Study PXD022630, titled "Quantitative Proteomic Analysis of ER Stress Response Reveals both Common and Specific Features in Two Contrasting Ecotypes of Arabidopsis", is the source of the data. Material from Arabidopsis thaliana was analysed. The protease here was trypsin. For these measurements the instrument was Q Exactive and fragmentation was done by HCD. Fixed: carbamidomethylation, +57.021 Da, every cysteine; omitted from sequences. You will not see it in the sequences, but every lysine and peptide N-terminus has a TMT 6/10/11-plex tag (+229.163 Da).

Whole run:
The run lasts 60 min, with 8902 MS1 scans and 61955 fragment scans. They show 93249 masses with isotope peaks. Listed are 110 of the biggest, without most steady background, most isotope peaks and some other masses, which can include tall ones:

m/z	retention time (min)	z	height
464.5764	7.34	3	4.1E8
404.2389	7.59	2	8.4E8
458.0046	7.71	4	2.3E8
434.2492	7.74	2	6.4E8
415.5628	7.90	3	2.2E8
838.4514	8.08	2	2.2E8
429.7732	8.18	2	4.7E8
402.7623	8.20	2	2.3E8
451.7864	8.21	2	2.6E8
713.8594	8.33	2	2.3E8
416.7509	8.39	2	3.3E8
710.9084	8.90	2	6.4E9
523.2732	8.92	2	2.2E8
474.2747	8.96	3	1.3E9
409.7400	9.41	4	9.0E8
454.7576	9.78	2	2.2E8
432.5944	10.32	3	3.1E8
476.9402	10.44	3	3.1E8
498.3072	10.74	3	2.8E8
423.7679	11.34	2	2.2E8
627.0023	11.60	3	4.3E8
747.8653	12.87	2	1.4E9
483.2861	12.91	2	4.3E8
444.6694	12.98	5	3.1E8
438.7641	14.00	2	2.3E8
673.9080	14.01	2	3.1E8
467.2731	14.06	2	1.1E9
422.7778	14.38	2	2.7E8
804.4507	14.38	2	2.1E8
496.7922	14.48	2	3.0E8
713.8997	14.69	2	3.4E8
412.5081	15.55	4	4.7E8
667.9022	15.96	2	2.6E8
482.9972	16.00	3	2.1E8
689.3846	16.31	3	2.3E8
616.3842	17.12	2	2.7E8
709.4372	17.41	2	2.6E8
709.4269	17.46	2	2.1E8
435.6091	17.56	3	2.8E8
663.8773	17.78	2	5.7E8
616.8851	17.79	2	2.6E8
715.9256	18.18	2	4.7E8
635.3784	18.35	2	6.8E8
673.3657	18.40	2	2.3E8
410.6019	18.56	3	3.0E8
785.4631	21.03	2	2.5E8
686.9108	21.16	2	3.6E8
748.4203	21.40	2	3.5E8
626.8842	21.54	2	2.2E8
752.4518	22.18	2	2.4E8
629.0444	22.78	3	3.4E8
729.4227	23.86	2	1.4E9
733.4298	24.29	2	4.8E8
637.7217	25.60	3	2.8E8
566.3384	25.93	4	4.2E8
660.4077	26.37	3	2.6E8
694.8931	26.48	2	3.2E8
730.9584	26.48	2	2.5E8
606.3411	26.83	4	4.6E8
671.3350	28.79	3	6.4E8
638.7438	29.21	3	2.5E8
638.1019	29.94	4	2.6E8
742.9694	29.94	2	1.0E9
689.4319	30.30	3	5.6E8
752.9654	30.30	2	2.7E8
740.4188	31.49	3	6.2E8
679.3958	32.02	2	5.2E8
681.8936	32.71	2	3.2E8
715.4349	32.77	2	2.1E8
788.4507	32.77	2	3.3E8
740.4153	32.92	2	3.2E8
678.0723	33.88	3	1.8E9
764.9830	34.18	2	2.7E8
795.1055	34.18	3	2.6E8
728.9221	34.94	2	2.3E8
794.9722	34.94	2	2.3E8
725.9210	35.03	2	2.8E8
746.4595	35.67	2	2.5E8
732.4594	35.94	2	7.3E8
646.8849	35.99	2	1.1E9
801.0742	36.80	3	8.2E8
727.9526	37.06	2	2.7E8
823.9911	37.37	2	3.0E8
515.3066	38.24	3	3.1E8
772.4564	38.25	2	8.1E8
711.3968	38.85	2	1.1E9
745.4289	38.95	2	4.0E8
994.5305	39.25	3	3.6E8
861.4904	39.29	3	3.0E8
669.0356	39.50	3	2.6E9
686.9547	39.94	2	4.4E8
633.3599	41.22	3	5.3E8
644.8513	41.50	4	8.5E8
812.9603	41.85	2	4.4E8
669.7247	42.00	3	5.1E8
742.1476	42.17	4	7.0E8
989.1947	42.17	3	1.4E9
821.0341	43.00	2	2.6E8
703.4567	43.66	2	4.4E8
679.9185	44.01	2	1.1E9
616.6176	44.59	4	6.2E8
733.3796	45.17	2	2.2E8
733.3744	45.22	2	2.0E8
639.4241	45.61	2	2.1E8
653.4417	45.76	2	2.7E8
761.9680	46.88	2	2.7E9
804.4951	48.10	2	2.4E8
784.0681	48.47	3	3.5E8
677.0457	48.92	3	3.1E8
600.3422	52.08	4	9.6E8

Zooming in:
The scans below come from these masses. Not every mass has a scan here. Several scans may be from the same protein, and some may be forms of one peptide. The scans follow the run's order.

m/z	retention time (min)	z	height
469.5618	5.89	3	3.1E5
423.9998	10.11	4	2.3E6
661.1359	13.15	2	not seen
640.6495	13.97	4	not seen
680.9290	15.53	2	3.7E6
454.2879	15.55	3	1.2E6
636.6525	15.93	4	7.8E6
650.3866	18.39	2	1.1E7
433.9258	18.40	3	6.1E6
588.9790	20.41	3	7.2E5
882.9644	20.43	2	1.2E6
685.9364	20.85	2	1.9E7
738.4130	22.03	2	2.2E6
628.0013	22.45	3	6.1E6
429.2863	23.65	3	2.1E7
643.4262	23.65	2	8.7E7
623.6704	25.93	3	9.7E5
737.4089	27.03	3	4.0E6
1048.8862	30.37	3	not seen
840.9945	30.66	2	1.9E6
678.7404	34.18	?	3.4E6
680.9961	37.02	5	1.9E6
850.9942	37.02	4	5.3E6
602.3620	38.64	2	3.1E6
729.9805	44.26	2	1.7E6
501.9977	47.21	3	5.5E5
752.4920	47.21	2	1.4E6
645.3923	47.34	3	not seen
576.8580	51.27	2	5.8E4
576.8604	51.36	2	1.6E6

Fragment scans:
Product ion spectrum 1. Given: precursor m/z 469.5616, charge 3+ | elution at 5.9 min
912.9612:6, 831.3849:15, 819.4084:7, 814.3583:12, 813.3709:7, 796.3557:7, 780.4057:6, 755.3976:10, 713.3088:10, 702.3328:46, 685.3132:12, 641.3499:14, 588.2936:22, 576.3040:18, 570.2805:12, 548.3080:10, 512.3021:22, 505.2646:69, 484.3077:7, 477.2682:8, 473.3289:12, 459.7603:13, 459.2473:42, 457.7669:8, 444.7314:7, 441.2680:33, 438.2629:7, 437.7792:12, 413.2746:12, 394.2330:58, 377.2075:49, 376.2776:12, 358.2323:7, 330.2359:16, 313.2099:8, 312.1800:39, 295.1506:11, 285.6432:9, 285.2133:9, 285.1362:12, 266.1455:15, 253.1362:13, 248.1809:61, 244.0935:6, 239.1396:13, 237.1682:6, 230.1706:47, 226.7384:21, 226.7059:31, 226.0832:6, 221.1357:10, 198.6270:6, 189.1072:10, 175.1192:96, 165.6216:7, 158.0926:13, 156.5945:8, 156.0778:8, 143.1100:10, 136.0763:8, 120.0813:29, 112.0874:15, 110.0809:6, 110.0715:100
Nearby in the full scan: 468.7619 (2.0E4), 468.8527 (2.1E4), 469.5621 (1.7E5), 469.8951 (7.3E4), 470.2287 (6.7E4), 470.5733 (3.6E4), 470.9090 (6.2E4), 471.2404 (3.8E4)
Top hit: M[Oxidation]QAENEFHR (0.90)
Explained peaks: 110.0715 [H immonium] | 112.0874 [R-NH3 immonium] | 120.0813 [F immonium] | 156.5945 [y2²⁺] | 158.0926 [y1-NH3] | 175.1192 [y1] | 226.0832 [EN-H2O internal] | 230.1706 [tag ion] | 244.0935 [EN internal] | 285.1362 [FH internal] | 285.6432 [y4-H2O²⁺] | 295.1506 [y2-NH3] | 312.1800 [y2] | 377.2075 [b1] | 441.2680 [b2-CH4SO] | 459.2473 [y3] | 477.2682 [a2] | 505.2646 [b2] | 512.3021 [b3-CH4SO] | 548.3080 [a3] | 570.2805 [y4-H2O] | 576.3040 [b3] | 588.2936 [y4] | 641.3499 [b4-CH4SO] | 685.3132 [y5-NH3] | 702.3328 [y5] | 755.3976 [b5-CH4SO] | 813.3709 [y6-H2O] | 814.3583 [y6-NH3] | 831.3849 [y6]

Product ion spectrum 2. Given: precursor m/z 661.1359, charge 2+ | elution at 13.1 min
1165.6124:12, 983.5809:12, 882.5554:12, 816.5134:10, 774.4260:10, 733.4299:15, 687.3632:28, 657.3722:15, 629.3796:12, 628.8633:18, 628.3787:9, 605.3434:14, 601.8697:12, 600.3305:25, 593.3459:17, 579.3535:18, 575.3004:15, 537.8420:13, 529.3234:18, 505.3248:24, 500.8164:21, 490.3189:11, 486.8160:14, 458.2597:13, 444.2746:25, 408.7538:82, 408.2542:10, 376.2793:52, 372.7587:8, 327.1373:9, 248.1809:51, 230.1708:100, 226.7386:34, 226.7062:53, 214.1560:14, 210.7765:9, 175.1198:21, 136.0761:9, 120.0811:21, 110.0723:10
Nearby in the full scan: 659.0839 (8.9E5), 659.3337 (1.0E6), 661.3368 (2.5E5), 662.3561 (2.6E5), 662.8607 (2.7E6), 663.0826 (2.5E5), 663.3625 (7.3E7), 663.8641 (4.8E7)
Top hit: no confident match

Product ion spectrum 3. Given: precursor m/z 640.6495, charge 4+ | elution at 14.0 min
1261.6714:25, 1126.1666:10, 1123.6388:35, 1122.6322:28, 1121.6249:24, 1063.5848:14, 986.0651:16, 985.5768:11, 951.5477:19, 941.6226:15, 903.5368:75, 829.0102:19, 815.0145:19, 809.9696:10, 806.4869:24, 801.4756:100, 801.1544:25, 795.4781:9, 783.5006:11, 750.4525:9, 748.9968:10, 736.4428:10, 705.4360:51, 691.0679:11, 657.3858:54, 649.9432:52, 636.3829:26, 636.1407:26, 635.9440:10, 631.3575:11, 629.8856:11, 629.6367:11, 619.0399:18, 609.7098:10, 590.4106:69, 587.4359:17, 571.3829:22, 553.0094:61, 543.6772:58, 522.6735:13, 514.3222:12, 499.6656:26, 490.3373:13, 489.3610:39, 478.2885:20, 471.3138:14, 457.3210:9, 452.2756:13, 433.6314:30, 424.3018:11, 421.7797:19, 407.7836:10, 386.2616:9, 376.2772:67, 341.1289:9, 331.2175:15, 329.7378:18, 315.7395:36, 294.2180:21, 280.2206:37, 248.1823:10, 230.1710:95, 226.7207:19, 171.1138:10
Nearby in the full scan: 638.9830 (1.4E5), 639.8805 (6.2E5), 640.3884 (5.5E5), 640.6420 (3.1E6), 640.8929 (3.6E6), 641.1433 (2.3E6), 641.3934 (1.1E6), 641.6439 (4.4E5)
Top hit: KAP[Oxidation]AVKPTCPTDTLK (0.90)
Explained peaks: 171.1138 [AV internal] | 230.1710 [tag ion] | 294.2180 [b1²⁺] | 329.7378 [b2²⁺] | 376.2772 [y1] | 386.2616 [b3²⁺] | 421.7797 [b4²⁺] | 433.6314 [b6³⁺] | 452.2756 [y6²⁺] | 471.3138 [b5²⁺] | 489.3610 [y2] | 499.6656 [b8³⁺] | 553.0094 [b9³⁺] | 587.4359 [b1] | 590.4106 [y3] | 619.0399 [b11³⁺] | 636.1407 [prec-H2O⁴⁺] | 636.3829 [prec-NH3⁴⁺] | 649.9432 [b6²⁺] | 657.3858 [b12³⁺] | 691.0679 [b13³⁺] | 705.4360 [y4] | 748.9968 [b8²⁺] | 806.4869 [y5] | 809.9696 [y10²⁺] | 829.0102 [b9²⁺] | 903.5368 [y6] | 941.6226 [b5] | 951.5477 [y13²⁺] | 985.5768 [b12²⁺] | 986.0651 [b12²⁺+i] | 1261.6714 [y9]

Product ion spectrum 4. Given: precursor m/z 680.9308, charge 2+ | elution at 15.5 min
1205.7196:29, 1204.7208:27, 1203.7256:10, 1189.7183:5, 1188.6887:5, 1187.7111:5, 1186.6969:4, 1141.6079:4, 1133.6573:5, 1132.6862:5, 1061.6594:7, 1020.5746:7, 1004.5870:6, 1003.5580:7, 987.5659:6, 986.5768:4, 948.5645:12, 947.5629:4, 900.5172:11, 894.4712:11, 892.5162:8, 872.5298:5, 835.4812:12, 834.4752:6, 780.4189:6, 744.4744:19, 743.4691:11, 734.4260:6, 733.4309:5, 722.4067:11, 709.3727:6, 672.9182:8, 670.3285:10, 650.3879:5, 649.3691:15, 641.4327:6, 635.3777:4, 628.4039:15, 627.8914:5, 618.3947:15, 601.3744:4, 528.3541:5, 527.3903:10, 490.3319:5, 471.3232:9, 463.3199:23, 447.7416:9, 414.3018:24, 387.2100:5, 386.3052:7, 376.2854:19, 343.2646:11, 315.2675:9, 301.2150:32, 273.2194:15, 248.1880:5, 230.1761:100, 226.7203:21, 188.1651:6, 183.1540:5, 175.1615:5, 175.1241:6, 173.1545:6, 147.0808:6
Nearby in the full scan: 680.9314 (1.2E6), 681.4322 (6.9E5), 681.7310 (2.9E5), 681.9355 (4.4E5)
Top hit: AILTDQNK (0.99)
Explained peaks: 230.1761 [tag ion] | 273.2194 [a1] | 301.2150 [b1] | 376.2854 [y1] | 386.3052 [a2] | 414.3018 [b2] | 490.3319 [y2] | 527.3903 [b3] | 618.3947 [y3] | 733.4309 [y4] | 743.4691 [b5] | 834.4752 [y5] | 947.5629 [y6]

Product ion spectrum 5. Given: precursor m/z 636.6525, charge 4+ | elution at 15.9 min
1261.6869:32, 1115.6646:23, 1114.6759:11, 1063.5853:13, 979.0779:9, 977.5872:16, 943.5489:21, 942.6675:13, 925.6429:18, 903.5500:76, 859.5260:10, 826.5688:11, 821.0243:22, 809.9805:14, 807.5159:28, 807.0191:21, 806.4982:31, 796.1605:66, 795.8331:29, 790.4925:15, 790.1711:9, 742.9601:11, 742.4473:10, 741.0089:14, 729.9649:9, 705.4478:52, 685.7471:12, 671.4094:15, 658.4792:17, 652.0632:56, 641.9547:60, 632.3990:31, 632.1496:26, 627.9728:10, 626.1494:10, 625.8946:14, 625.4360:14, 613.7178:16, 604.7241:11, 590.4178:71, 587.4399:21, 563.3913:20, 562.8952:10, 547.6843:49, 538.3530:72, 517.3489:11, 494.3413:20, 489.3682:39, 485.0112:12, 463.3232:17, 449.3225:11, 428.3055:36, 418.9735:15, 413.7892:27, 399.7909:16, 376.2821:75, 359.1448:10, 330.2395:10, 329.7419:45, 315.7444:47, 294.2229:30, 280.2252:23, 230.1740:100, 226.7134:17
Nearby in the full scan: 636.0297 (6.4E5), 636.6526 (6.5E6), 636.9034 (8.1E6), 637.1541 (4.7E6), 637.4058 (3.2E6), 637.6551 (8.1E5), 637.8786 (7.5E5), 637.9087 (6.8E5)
Against scan 3, this peptide measures about 15.99 Da lighter. Shared peaks include that scan's y1, y2, y3, y4, y5, y6, y9 and y10²⁺. Shifted by that mass, divided by the ion's charge: that scan's b4²⁺ to 413.7892, b5 to 925.6429, b5²⁺ to 463.3232, b6²⁺ to 641.9547, b6³⁺ to 428.3055.
Top hit: KAPAVKPTCPTDTLK (0.99)
Explained peaks: 230.1740 [tag ion] | 294.2229 [b1²⁺] | 329.7419 [b2²⁺] | 330.2395 [b2²⁺+i] | 359.1448 [PTC internal] | 376.2821 [y1] | 413.7892 [b4²⁺] | 428.3055 [b6³⁺] | 463.3232 [b5²⁺] | 489.3682 [y2] | 494.3413 [b8³⁺] | 547.6843 [b9³⁺] | 587.4399 [b1] | 590.4178 [y3] | 613.7178 [b11³⁺] | 625.4360 [PAVK internal] | 632.1496 [prec-H2O⁴⁺] | 632.3990 [prec-NH3⁴⁺] | 641.9547 [b6²⁺] | 652.0632 [b12³⁺] | 658.4792 [b2] | 685.7471 [b13³⁺] | 705.4478 [y4] | 741.0089 [b8²⁺] | 806.4982 [y5] | 809.9805 [y10²⁺] | 821.0243 [b9²⁺] | 826.5688 [b4] | 903.5500 [y6] | 925.6429 [b5] | 977.5872 [b12²⁺] | 979.0779 [y14²⁺] | 1063.5853 [y7] | 1261.6869 [y9]

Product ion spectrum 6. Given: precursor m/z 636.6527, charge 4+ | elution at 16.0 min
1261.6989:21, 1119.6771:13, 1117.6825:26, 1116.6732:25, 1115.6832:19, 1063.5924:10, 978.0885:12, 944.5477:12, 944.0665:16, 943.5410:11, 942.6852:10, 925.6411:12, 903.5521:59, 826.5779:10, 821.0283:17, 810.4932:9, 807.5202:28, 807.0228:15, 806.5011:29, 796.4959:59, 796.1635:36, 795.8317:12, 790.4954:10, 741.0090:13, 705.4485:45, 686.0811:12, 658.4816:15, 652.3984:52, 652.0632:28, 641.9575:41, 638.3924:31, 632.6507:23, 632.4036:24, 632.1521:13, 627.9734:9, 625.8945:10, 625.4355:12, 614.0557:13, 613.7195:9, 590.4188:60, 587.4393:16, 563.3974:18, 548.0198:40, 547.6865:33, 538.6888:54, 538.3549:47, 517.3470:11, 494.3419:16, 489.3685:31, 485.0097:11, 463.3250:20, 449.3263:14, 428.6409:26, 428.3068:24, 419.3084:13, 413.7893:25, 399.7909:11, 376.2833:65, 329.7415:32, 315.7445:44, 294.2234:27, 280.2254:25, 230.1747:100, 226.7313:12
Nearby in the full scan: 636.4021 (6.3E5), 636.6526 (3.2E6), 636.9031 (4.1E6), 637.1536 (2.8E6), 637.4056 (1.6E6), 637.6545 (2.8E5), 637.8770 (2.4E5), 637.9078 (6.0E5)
Same precursor as scan 5 and at about the same time. Shared peaks include that scan's y1, y2, y3, y4, y5, y6, y7 and y9.
Top hit: KAPAVKPTCPTDTLK (0.99)
Explained peaks: 230.1747 [tag ion] | 294.2234 [b1²⁺] | 329.7415 [b2²⁺] | 376.2833 [y1] | 413.7893 [b4²⁺] | 428.3068 [b6³⁺] | 428.6409 [b6³⁺+i] | 463.3250 [b5²⁺] | 489.3685 [y2] | 494.3419 [b8³⁺] | 547.6865 [b9³⁺] | 548.0198 [b9³⁺+i] | 587.4393 [b1] | 590.4188 [y3] | 613.7195 [b11³⁺] | 614.0557 [b11³⁺+i] | 625.4355 [PAVK internal] | 632.1521 [prec-H2O⁴⁺] | 632.4036 [prec-H2O⁴⁺+i] | 632.6507 [prec-H2O⁴⁺+2i] | 641.9575 [b6²⁺] | 652.0632 [b12³⁺] | 652.3984 [b12³⁺+i] | 658.4816 [b2] | 705.4485 [y4] | 741.0090 [b8²⁺] | 806.5011 [y5] | 821.0283 [b9²⁺] | 826.5779 [b4] | 903.5521 [y6] | 925.6411 [b5] | 1063.5924 [y7] | 1261.6989 [y9]

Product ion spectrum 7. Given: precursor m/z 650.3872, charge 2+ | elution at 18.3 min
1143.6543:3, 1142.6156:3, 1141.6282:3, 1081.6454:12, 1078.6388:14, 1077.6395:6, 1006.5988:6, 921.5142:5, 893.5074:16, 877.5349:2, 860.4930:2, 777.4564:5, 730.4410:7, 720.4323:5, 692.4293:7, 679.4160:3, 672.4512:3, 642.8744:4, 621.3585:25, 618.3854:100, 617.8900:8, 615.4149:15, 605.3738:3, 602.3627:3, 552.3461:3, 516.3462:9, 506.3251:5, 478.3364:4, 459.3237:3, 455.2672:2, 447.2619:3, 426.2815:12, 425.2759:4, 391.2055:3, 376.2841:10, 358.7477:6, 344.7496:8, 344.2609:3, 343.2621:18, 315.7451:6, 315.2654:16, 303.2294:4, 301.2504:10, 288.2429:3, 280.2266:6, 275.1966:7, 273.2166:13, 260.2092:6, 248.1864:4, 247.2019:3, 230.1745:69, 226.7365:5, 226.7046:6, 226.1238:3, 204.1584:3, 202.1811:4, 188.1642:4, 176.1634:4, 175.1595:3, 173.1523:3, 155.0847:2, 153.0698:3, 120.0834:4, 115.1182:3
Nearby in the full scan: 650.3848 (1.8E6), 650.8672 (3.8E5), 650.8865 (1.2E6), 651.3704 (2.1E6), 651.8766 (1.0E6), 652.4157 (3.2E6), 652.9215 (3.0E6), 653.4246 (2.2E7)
Top hit: IYDVGM[Oxidation]K (0.99)
Explained peaks: 230.1745 [tag ion] | 315.2654 [a1] | 343.2621 [b1] | 344.2609 [b1+i] | 376.2841 [y1] | 459.3237 [y2-CH4SO] | 478.3364 [a2] | 506.3251 [b2] | 516.3462 [y3-CH4SO] | 615.4149 [y4-CH4SO] | 618.3854 [prec-CH4SO²⁺] | 621.3585 [b3] | 679.4160 [y4] | 692.4293 [a4] | 720.4323 [b4] | 730.4410 [y5-CH4SO] | 777.4564 [b5] | 860.4930 [b6-CH4SO] | 893.5074 [y6-CH4SO]

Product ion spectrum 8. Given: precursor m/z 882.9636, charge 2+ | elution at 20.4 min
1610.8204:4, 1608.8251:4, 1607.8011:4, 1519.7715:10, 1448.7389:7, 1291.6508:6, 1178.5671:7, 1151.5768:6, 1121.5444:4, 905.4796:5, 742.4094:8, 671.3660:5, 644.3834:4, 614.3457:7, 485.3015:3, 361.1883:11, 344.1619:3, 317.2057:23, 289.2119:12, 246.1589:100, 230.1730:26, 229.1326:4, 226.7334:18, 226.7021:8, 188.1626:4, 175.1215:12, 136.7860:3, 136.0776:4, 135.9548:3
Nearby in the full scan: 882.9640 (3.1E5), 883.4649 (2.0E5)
Top hit: SPAEGAYSEGLLN[Deamidated]AR (0.99)
Explained peaks: 136.0776 [Y immonium] | 175.1215 [y1] | 229.1326 [y2-NH3] | 230.1730 [tag ion] | 246.1589 [y2] | 289.2119 [a1] | 317.2057 [b1] | 344.1619 [y3-NH3] | 361.1883 [y3] | 485.3015 [b3] | 614.3457 [b4] | 644.3834 [y6] | 671.3660 [b5] | 742.4094 [b6] | 905.4796 [b7] | 1121.5444 [b9] | 1151.5768 [y11] | 1178.5671 [b10] | 1291.6508 [b11] | 1448.7389 [y14] | 1519.7715 [b13]

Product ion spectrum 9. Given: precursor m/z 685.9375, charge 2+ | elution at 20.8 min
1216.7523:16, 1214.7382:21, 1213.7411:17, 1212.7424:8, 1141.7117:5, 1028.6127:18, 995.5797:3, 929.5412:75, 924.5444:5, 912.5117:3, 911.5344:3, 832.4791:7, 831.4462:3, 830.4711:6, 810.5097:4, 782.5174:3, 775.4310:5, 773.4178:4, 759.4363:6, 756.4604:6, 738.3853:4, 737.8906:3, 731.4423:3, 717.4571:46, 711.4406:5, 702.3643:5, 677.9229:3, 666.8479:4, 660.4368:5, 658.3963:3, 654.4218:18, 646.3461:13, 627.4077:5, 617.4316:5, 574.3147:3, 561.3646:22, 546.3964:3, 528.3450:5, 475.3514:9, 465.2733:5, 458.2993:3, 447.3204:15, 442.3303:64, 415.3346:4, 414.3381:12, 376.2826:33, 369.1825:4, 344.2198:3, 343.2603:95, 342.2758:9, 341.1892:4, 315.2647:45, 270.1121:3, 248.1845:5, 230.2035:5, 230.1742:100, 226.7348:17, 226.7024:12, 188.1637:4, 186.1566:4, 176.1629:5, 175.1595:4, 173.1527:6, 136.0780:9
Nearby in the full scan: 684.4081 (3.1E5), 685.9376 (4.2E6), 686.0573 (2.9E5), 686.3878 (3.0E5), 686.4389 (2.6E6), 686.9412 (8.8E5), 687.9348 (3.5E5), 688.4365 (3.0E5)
Top hit: IVPDGVNAK (0.99)
Explained peaks: 230.1742 [tag ion] | 270.1121 [PDG internal] | 315.2647 [a1] | 343.2603 [b1] | 369.1825 [VPDG internal] | 376.2826 [y1] | 414.3381 [a2] | 415.3346 [a2+i] | 442.3303 [b2] | 447.3204 [y2] | 465.2733 [y7²⁺] | 561.3646 [y3] | 654.4218 [b4] | 660.4368 [y4] | 711.4406 [b5] | 717.4571 [y5] | 782.5174 [a6] | 810.5097 [b6] | 832.4791 [y6] | 911.5344 [y7-H2O] | 912.5117 [y7-NH3] | 924.5444 [b7] | 929.5412 [y7] | 995.5797 [b8] | 1028.6127 [y8]

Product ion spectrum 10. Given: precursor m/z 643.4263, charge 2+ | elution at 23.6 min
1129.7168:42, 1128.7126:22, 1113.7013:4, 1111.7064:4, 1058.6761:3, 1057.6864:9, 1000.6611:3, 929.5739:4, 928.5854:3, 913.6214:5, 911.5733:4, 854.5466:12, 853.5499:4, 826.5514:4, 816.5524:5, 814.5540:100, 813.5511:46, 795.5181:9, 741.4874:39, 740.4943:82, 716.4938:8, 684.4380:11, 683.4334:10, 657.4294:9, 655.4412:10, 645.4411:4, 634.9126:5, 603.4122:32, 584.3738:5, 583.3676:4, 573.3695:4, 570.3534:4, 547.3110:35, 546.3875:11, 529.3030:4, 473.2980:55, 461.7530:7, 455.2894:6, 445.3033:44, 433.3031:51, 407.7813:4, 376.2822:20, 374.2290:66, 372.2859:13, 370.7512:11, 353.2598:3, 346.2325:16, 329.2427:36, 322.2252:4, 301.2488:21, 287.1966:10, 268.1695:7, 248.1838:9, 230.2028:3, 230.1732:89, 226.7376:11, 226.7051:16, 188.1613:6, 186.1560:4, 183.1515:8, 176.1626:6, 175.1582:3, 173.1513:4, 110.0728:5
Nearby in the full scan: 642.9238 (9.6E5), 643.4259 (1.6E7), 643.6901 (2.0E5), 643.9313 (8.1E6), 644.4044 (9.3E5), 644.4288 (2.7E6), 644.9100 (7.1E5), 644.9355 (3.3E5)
Top hit: GSVPIGIGK (0.99)
Explained peaks: 230.1732 [tag ion] | 268.1695 [PIG internal] | 287.1966 [b1] | 346.2325 [a2] | 374.2290 [b2] | 376.2822 [y1] | 433.3031 [y2] | 445.3033 [a3] | 455.2894 [b3-H2O] | 473.2980 [b3] | 546.3875 [y3] | 570.3534 [b4] | 603.4122 [y4] | 634.9126 [prec-NH3²⁺] | 655.4412 [a5] | 683.4334 [b5] | 716.4938 [y5] | 813.5511 [y6] | 853.5499 [b7]

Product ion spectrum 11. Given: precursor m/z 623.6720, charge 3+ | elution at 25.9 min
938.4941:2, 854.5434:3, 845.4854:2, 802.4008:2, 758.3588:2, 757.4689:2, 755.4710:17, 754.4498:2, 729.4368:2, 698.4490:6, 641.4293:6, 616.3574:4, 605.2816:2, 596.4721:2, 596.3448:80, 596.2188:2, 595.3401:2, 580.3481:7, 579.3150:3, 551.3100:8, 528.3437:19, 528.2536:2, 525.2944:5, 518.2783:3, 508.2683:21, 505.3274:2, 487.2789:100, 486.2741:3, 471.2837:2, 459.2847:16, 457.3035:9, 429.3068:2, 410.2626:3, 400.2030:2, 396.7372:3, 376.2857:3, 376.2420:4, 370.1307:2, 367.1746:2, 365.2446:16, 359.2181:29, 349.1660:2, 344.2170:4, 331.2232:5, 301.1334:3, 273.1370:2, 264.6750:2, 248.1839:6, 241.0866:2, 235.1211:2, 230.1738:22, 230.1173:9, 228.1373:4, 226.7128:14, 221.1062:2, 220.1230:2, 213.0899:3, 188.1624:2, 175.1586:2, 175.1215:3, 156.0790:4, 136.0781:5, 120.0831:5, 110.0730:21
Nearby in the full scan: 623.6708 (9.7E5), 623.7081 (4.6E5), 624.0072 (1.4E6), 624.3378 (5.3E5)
Top hit: NIAIGGVQEEVYHPN (0.99)
Explained peaks: 110.0730 [H immonium] | 136.0781 [Y immonium] | 213.0899 [y2-NH3] | 228.1373 [IGG internal] | 230.1173 [y2] | 230.1738 [tag ion] | 344.2170 [b1] | 349.1660 [y3-H2O] | 367.1746 [y3] | 400.2030 [VYH internal] | 429.3068 [a2] | 457.3035 [b2] | 528.3437 [b3] | 641.4293 [b4] | 698.4490 [b5] | 755.4710 [b6] | 758.3588 [y6] | 854.5434 [b7]

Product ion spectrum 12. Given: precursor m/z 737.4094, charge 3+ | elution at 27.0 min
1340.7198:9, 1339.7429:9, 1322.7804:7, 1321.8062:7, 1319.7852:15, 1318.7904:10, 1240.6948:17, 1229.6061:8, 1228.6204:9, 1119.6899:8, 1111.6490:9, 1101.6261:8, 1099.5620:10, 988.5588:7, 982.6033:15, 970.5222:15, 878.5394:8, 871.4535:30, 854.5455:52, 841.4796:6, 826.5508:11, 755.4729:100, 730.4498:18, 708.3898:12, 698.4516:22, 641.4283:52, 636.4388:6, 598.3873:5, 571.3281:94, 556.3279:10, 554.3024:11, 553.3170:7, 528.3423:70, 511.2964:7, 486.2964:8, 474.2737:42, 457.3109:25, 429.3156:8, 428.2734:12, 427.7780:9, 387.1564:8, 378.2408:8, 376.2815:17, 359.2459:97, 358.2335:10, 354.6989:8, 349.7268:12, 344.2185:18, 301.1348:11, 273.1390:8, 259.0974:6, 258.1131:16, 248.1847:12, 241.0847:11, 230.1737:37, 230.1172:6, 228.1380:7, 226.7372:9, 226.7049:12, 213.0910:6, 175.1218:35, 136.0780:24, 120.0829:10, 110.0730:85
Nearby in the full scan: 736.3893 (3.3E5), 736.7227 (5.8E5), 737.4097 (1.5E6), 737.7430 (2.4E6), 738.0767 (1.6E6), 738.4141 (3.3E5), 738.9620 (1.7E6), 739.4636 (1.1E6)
Against scan 11, this peptide measures about 341.21 Da heavier. The peaks in common include scan 11's b1, b3, b4, b5, b6 and b7. Shifted by that mass: that scan's y2 to 571.3281 (y5 here), y3 to 708.3898 (y6 here), y6 to 1099.5620 (y9 here).
Top hit: NIAIGGVQEEVYHPN[Deamidated]ALR (0.99)
Explained peaks: 110.0730 [H immonium] | 136.0780 [Y immonium] | 175.1218 [y1] | 213.0910 [PN[Deamidated] internal] | 228.1380 [VQ internal] | 230.1172 [QE-CO internal] | 230.1737 [tag ion] | 241.0847 [EE-H2O internal] | 258.1131 [QE internal] | 259.0974 [EE internal] | 273.1390 [YH-CO internal] | 301.1348 [YH internal] | 344.2185 [b1] | 354.6989 [y6²⁺] | 359.2459 [y3] | 387.1564 [QEE internal] | 474.2737 [y4] | 528.3423 [b3] | 554.3024 [y5-NH3] | 571.3281 [y5] | 641.4283 [b4] | 698.4516 [b5] | 708.3898 [y6] | 755.4729 [b6] | 826.5508 [a7] | 854.5455 [b7] | 871.4535 [y7] | 970.5222 [y8] | 982.6033 [b8] | 1099.5620 [y9] | 1111.6490 [b9] | 1228.6204 [y10] | 1229.6061 [y10+i] | 1240.6948 [b10]

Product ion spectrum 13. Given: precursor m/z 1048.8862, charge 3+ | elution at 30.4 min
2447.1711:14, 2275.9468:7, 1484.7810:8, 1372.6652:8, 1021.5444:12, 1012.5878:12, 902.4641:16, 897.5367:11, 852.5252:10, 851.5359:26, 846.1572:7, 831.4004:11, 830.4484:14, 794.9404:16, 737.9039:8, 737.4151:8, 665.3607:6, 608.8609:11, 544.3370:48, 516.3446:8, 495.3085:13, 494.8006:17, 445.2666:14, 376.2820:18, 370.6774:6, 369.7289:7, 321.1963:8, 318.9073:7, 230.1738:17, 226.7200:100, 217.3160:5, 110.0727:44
Top hit: NTVPPIHIDQEN[Deamidated]AIDEDDSSYALK selected as M+1 (0.65); alternatively NTVPPIHIDQ[Deamidated]ENAIDEDDSSYALK selected as M+1 (0.20); alternatively none of these (0.15)
Explained peaks, taking the likeliest candidate: 110.0727 [H immonium] | 230.1738 [tag ion] | 376.2820 [y1] | 445.2666 [b2] | 494.8006 [b7²⁺] | 495.3085 [b7²⁺+i] | 516.3446 [a3] | 544.3370 [b3] | 608.8609 [b9²⁺] | 737.4151 [b11²⁺] | 794.9404 [b12²⁺] | 830.4484 [b13²⁺] | 851.5359 [b6] | 852.5252 [b6+i] | 897.5367 [y6] | 1012.5878 [y7] | 1484.7810 [y11]

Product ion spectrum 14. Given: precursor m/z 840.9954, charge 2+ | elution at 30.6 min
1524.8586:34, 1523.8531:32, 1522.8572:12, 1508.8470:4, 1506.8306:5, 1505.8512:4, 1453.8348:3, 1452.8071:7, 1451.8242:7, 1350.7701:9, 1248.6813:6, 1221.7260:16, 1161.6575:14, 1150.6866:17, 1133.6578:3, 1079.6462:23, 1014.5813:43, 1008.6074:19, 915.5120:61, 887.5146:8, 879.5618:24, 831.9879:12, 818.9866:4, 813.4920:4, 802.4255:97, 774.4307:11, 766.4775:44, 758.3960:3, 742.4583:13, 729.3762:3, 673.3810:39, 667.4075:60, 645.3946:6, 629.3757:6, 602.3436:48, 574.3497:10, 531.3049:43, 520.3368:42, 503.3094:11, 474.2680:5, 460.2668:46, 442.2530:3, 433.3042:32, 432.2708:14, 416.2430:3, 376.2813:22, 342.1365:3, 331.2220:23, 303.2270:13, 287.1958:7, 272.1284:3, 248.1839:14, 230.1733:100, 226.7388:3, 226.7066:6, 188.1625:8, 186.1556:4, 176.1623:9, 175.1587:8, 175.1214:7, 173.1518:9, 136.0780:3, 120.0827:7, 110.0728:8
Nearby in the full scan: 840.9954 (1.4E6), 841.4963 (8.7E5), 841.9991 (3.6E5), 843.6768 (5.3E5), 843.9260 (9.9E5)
Top hit: TEAAAEIVFSGK (0.99)
Explained peaks: 120.0827 [F immonium] | 230.1733 [tag ion] | 272.1284 [EAA internal] | 303.2270 [a1] | 331.2220 [b1] | 376.2813 [y1] | 432.2708 [a2] | 433.3042 [y2] | 442.2530 [b2-H2O] | 460.2668 [b2] | 503.3094 [a3] | 520.3368 [y3] | 531.3049 [b3] | 574.3497 [a4] | 602.3436 [b4] | 645.3946 [a5] | 667.4075 [y4] | 673.3810 [b5] | 766.4775 [y5] | 774.4307 [a6] | 802.4255 [b6] | 831.9879 [prec-H2O²⁺] | 879.5618 [y6] | 887.5146 [a7] | 915.5120 [b7] | 1008.6074 [y7] | 1014.5813 [b8] | 1079.6462 [y8] | 1133.6578 [y9-NH3] | 1150.6866 [y9] | 1161.6575 [b9] | 1221.7260 [y10] | 1248.6813 [b10] | 1350.7701 [y11]

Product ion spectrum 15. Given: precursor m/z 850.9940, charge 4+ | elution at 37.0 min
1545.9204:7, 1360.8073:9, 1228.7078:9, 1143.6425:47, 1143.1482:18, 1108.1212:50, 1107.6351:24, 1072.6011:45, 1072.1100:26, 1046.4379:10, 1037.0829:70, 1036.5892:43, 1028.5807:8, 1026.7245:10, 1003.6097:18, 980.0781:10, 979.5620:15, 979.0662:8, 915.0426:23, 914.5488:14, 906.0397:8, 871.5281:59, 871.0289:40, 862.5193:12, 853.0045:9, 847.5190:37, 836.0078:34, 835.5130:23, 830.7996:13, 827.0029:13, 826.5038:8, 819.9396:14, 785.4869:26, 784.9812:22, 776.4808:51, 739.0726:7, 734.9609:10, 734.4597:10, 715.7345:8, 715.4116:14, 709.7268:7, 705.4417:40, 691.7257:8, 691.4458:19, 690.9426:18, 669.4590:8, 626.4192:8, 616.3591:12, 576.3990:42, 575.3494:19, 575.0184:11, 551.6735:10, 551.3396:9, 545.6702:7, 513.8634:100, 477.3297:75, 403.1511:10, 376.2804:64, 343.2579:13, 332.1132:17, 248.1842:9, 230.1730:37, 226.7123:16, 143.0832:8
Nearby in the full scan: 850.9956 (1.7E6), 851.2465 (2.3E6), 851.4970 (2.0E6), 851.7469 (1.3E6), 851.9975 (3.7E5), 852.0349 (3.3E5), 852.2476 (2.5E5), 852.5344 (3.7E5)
Top hit: INLVKPQESTTASEDAAALGVAAEVTK (0.99)
Explained peaks: 143.0832 [AA internal] | 230.1730 [tag ion] | 332.1132 [SED internal] | 343.2579 [b1] | 376.2804 [y1] | 403.1511 [ASED internal] | 477.3297 [y2] | 513.8634 [b5²⁺] | 576.3990 [y3] | 626.4192 [b7²⁺] | 669.4590 [b4] | 690.9426 [b8²⁺] | 691.4458 [b8²⁺+i] | 705.4417 [y4] | 734.4597 [b9²⁺] | 734.9609 [b9²⁺+i] | 776.4808 [y5] | 784.9812 [b10²⁺] | 785.4869 [b10²⁺+i] | 826.5038 [b11-H2O²⁺] | 827.0029 [b11-NH3²⁺] | 835.5130 [b11²⁺] | 836.0078 [b11²⁺+i] | 847.5190 [y6] | 862.5193 [b12-NH3²⁺] | 871.0289 [b12²⁺] | 871.5281 [b12²⁺+i] | 906.0397 [b13-NH3²⁺] | 914.5488 [b13²⁺] | 915.0426 [b13²⁺+i] | 979.0662 [b14²⁺] | 979.5620 [b14²⁺+i] | 980.0781 [b14²⁺+2i] | 1003.6097 [y8] | 1026.7245 [b5] | 1036.5892 [b15²⁺] | 1037.0829 [b15²⁺+i] | 1072.1100 [b16²⁺] | 1072.6011 [b16²⁺+i] | 1143.1482 [b18²⁺] | 1143.6425 [b18²⁺+i]

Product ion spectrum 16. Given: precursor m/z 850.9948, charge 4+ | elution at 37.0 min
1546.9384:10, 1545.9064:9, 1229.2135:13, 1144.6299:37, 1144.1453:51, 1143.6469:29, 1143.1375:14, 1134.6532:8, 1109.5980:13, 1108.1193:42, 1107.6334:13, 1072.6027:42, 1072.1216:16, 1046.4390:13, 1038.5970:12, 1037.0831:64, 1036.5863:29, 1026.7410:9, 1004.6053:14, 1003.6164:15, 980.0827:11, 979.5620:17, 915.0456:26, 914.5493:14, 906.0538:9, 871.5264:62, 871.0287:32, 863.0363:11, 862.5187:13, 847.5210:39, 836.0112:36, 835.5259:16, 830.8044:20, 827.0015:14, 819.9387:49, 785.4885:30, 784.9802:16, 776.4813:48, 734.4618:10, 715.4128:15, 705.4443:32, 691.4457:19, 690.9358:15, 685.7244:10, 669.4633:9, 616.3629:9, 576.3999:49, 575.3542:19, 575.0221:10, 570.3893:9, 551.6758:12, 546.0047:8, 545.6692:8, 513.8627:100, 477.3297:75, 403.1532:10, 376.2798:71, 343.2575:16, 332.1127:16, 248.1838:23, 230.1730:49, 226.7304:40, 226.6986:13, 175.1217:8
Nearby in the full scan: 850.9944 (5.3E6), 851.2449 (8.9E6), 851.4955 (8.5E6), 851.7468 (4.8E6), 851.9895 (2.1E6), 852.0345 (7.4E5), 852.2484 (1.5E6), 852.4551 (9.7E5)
Same precursor as scan 15 and at about the same time. Shared peaks include scan 15's b18²⁺, y1, y2, y3, y4, y5, y6 and y8.
Top hit: INLVKPQESTTASEDAAALGVAAEVTK (0.99)
Explained peaks: 230.1730 [tag ion] | 332.1127 [SED internal] | 343.2575 [b1] | 376.2798 [y1] | 403.1532 [ASED internal] | 477.3297 [y2] | 513.8627 [b5²⁺] | 570.3893 [b3] | 576.3999 [y3] | 669.4633 [b4] | 690.9358 [b8²⁺] | 691.4457 [b8²⁺+i] | 705.4443 [y4] | 734.4618 [b9²⁺] | 776.4813 [y5] | 784.9802 [b10²⁺] | 827.0015 [b11-NH3²⁺] | 835.5259 [b11²⁺] | 847.5210 [y6] | 862.5187 [b12-NH3²⁺] | 871.0287 [b12²⁺] | 871.5264 [b12²⁺+i] | 906.0538 [b13-NH3²⁺] | 914.5493 [b13²⁺] | 915.0456 [b13²⁺+i] | 1003.6164 [y8] | 1004.6053 [y8+i] | 1026.7410 [b5] | 1036.5863 [b15²⁺] | 1037.0831 [b15²⁺+i] | 1072.1216 [b16²⁺] | 1107.6334 [b17²⁺] | 1143.1375 [b18²⁺] | 1143.6469 [b18²⁺+i] | 1144.1453 [b18²⁺+2i] | 1144.6299 [b18²⁺+3i]

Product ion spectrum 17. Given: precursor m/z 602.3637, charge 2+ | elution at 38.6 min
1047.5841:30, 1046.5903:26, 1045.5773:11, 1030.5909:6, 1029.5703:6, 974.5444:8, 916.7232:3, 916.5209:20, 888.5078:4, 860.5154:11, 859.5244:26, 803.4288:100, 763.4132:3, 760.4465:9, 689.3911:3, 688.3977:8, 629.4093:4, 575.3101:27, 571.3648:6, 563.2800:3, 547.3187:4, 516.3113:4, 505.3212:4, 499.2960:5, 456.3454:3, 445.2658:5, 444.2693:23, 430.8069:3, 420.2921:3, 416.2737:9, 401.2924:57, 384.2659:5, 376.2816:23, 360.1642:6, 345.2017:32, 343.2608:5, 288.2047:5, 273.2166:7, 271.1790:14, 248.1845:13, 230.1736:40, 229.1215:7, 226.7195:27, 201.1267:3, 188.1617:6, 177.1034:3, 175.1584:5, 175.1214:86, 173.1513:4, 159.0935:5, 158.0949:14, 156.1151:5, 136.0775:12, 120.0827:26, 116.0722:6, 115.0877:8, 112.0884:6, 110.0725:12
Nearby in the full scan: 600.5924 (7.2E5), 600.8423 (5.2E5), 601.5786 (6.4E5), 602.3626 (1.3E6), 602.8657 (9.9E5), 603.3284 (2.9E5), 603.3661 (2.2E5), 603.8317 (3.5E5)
Top hit: DVMLDLLR (0.99)
Explained peaks: 112.0884 [R-NH3 immonium] | 158.0949 [y1-NH3] | 175.1214 [y1] | 201.1267 [LD-CO internal] | 229.1215 [LD internal] | 230.1736 [tag ion] | 271.1790 [y2-NH3] | 288.2047 [y2] | 345.2017 [b1] | 360.1642 [MLD internal] | 384.2659 [y3-NH3] | 401.2924 [y3] | 416.2737 [a2] | 444.2693 [b2] | 445.2658 [b2+i] | 499.2960 [y4-NH3] | 516.3113 [y4] | 547.3187 [a3] | 575.3101 [b3] | 629.4093 [y5] | 688.3977 [b4] | 689.3911 [b4+i] | 760.4465 [y6] | 803.4288 [b5] | 859.5244 [y7] | 860.5154 [y7+i] | 888.5078 [a6] | 916.5209 [b6] | 1029.5703 [b7] | 1030.5909 [b7+i]

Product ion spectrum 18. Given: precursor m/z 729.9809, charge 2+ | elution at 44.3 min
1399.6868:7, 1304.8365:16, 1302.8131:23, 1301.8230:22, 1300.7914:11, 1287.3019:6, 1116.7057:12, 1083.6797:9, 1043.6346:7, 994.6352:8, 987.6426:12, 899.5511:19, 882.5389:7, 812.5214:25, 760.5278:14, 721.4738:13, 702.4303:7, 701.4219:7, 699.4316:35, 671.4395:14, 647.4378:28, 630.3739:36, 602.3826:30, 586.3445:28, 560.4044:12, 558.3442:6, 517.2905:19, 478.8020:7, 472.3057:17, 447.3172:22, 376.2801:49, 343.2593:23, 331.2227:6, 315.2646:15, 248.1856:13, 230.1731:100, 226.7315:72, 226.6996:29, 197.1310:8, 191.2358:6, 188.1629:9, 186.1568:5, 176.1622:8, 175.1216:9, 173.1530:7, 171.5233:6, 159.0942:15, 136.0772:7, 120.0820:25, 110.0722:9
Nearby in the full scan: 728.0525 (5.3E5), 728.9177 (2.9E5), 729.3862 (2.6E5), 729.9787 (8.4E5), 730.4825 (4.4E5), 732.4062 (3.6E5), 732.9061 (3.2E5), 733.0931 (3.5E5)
Top hit: LENLLSLAK (0.99)
Explained peaks: 230.1731 [tag ion] | 315.2646 [a1] | 343.2593 [b1] | 376.2801 [y1] | 447.3172 [y2] | 472.3057 [b2] | 558.3442 [a3] | 560.4044 [y3] | 586.3445 [b3] | 647.4378 [y4] | 671.4395 [a4] | 699.4316 [b4] | 721.4738 [prec-NH3²⁺] | 760.5278 [y5] | 812.5214 [b5] | 882.5389 [b6-NH3] | 899.5511 [b6] | 987.6426 [y7] | 994.6352 [b7-H2O] | 1083.6797 [b8] | 1116.7057 [y8]

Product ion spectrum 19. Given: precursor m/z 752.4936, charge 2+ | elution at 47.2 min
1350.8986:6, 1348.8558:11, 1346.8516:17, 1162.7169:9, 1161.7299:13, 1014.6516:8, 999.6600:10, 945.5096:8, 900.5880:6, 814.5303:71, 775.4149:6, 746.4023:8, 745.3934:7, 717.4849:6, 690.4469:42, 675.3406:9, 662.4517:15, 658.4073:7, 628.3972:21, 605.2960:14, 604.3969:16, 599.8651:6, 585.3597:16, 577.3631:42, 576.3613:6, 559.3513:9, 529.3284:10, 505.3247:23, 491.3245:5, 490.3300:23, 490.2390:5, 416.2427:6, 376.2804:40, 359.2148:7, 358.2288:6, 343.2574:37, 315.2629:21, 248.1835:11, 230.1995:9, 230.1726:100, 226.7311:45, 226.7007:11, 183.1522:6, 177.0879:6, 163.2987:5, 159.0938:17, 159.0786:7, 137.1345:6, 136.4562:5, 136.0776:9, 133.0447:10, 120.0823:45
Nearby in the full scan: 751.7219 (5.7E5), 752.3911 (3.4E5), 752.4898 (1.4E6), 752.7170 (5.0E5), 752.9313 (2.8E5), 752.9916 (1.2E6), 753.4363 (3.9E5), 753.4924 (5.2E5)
Top hit: LFSLPLVEK (0.99)
Explained peaks: 120.0823 [F immonium] | 230.1726 [tag ion] | 315.2629 [a1] | 343.2574 [b1] | 376.2804 [y1] | 490.3300 [b2] | 491.3245 [b2+i] | 505.3247 [y2] | 559.3513 [b3-H2O] | 577.3631 [b3] | 604.3969 [y3] | 662.4517 [a4] | 690.4469 [b4] | 717.4849 [y4] | 814.5303 [y5] | 900.5880 [b6] | 999.6600 [b7] | 1014.6516 [y7] | 1161.7299 [y8] | 1162.7169 [y8+i]

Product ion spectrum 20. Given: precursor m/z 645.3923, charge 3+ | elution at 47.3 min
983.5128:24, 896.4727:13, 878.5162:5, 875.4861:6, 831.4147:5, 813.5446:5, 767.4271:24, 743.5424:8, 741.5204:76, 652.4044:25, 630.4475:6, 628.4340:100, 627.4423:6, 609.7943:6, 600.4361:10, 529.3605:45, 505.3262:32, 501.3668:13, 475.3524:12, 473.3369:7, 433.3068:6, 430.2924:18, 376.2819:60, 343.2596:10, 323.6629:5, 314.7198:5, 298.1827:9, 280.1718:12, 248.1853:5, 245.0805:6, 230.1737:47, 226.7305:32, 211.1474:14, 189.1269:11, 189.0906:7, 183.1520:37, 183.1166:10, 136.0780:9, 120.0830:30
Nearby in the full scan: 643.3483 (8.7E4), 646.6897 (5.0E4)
Top hit: LSVVLPISEDFEK (0.99)
Explained peaks: 120.0830 [F immonium] | 183.1520 [LP-CO internal] | 211.1474 [LP internal] | 230.1737 [tag ion] | 245.0805 [ED internal] | 280.1718 [PIS-H2O internal] | 298.1827 [PIS internal] | 343.2596 [b1] | 376.2819 [y1] | 430.2924 [b2] | 501.3668 [a3] | 505.3262 [y2] | 529.3605 [b3] | 600.4361 [a4] | 628.4340 [b4] | 652.4044 [y3] | 741.5204 [b5] | 767.4271 [y4] | 896.4727 [y5] | 983.5128 [y6]

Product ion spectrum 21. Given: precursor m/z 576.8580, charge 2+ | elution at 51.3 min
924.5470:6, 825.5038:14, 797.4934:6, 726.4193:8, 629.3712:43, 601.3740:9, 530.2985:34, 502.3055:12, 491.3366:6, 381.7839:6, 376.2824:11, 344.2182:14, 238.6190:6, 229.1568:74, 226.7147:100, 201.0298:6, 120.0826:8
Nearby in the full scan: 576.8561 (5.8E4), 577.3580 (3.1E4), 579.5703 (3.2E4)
Top hit: NWVPVVPL (0.99)
Explained peaks: 229.1568 [y2] | 344.2182 [b1] | 502.3055 [a2] | 530.2985 [b2] | 601.3740 [a3] | 629.3712 [b3] | 726.4193 [b4] | 797.4934 [a5] | 825.5038 [b5] | 924.5470 [b6]

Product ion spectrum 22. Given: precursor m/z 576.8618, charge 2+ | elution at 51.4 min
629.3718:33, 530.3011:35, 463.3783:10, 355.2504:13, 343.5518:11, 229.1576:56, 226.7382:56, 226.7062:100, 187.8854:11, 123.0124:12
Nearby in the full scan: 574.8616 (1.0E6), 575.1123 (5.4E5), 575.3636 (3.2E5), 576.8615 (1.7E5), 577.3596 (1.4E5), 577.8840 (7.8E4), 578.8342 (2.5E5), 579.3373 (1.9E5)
Same precursor as scan 21 and at about the same time. Recurring here: scan 21's b2, b3 and y2.
Top hit: NWVPVVPL (0.80); alternatively none of these (0.20)
Explained peaks: 229.1576 [y2] | 530.3011 [b2] | 629.3718 [b3]

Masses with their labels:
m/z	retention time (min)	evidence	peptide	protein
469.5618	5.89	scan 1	M[Oxidation]QAENEFHR	hypothetical protein (A0A7G2ELM8)
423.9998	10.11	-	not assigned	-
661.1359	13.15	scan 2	not assigned	-
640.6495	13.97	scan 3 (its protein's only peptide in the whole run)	KAP[Oxidation]AVKPTCPTDTLK	At2g45180 (Q42044) (rests on one peptide)
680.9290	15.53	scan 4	AILTDQNK	hypothetical protein (A0A7G2ELM8)
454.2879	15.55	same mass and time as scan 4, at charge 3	AILTDQNK	hypothetical protein (A0A7G2ELM8)
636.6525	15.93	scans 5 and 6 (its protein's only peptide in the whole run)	KAPAVKPTCPTDTLK	At2g45180 (Q42044) (rests on one peptide)
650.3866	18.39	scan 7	IYDVGM[Oxidation]K	RPL10C (or a close relative)
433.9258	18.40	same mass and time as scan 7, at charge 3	IYDVGM[Oxidation]K	RPL10C (or a close relative)
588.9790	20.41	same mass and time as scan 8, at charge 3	SPAEGAYSEGLLN[Deamidated]AR	hypothetical protein (A0A654EN28)
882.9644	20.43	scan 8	SPAEGAYSEGLLN[Deamidated]AR	hypothetical protein (A0A654EN28)
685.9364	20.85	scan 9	IVPDGVNAK	RPL10C (or a close relative)
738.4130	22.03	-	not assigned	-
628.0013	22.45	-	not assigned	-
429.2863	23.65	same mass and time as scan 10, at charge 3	GSVPIGIGK	APS1
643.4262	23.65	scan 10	GSVPIGIGK	APS1
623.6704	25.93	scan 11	NIAIGGVQEEVYHPN	TIP1-2
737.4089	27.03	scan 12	NIAIGGVQEEVYHPN[Deamidated]ALR	TIP1-2
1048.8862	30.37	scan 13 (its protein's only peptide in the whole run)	NTVPPIHIDQEN[Deamidated]AIDEDDSSYALK selected as M+1 (uncertain)	RANBPM (rests on one peptide)
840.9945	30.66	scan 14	TEAAAEIVFSGK	hypothetical protein (A0A654EN28)
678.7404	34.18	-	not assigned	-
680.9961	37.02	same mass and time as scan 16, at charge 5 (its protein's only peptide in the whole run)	INLVKPQESTTASEDAAALGVAAEVTK	ECT3 (rests on one peptide)
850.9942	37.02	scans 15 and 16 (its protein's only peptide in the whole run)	INLVKPQESTTASEDAAALGVAAEVTK	ECT3 (rests on one peptide)
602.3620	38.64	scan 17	DVMLDLLR	APS1
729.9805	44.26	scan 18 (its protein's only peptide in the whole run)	LENLLSLAK	ABC1K1 (rests on one peptide)
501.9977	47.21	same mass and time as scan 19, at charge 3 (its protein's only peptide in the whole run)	LFSLPLVEK	Fe2OG dioxygenase domain-containing protein (A0A178UZ17) (rests on one peptide)
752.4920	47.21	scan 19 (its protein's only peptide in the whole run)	LFSLPLVEK	Fe2OG dioxygenase domain-containing protein (A0A178UZ17) (rests on one peptide)
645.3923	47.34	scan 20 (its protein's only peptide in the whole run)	LSVVLPISEDFEK	ZCW7 (A0A178WI40) (rests on one peptide)
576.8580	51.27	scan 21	NWVPVVPL	hypothetical protein (A0A654EN28)
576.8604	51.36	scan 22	NWVPVVPL (uncertain)	hypothetical protein (A0A654EN28), if the peptide is right

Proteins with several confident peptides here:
- Scans 1 and 4: 2 peptides of hypothetical protein (AT9943_LOCUS9955, A0A7G2ELM8). These scans cover residues 1381-1389 and 1490-1497 of its 1842 residues.
- Scans 7 and 9: 2 peptides of Large ribosomal subunit protein uL16x (RPL10C, Q93W22). These scans cover residues 33-39 and 190-198 of its 221 residues. Each could also come from a close relative.
- Scans 8, 14 and 21: 3 peptides of hypothetical protein (AN1_LOCUS6189, A0A654EN28). These scans cover residues 80-87, 121-135 and 200-211 of its 287 residues. Scan 22 may belong here too.
- Scans 10 and 17: 2 peptides of Glucose-1-phosphate adenylyltransferase small subunit, chloroplastic (APS1, P55228). These scans cover residues 307-314 and 454-462 of its 520 residues.
- Scans 11 and 12: 2 peptides of Aquaporin TIP1-2 (TIP1-2, Q41963). These scans cover residues 5-22 of its 253 residues.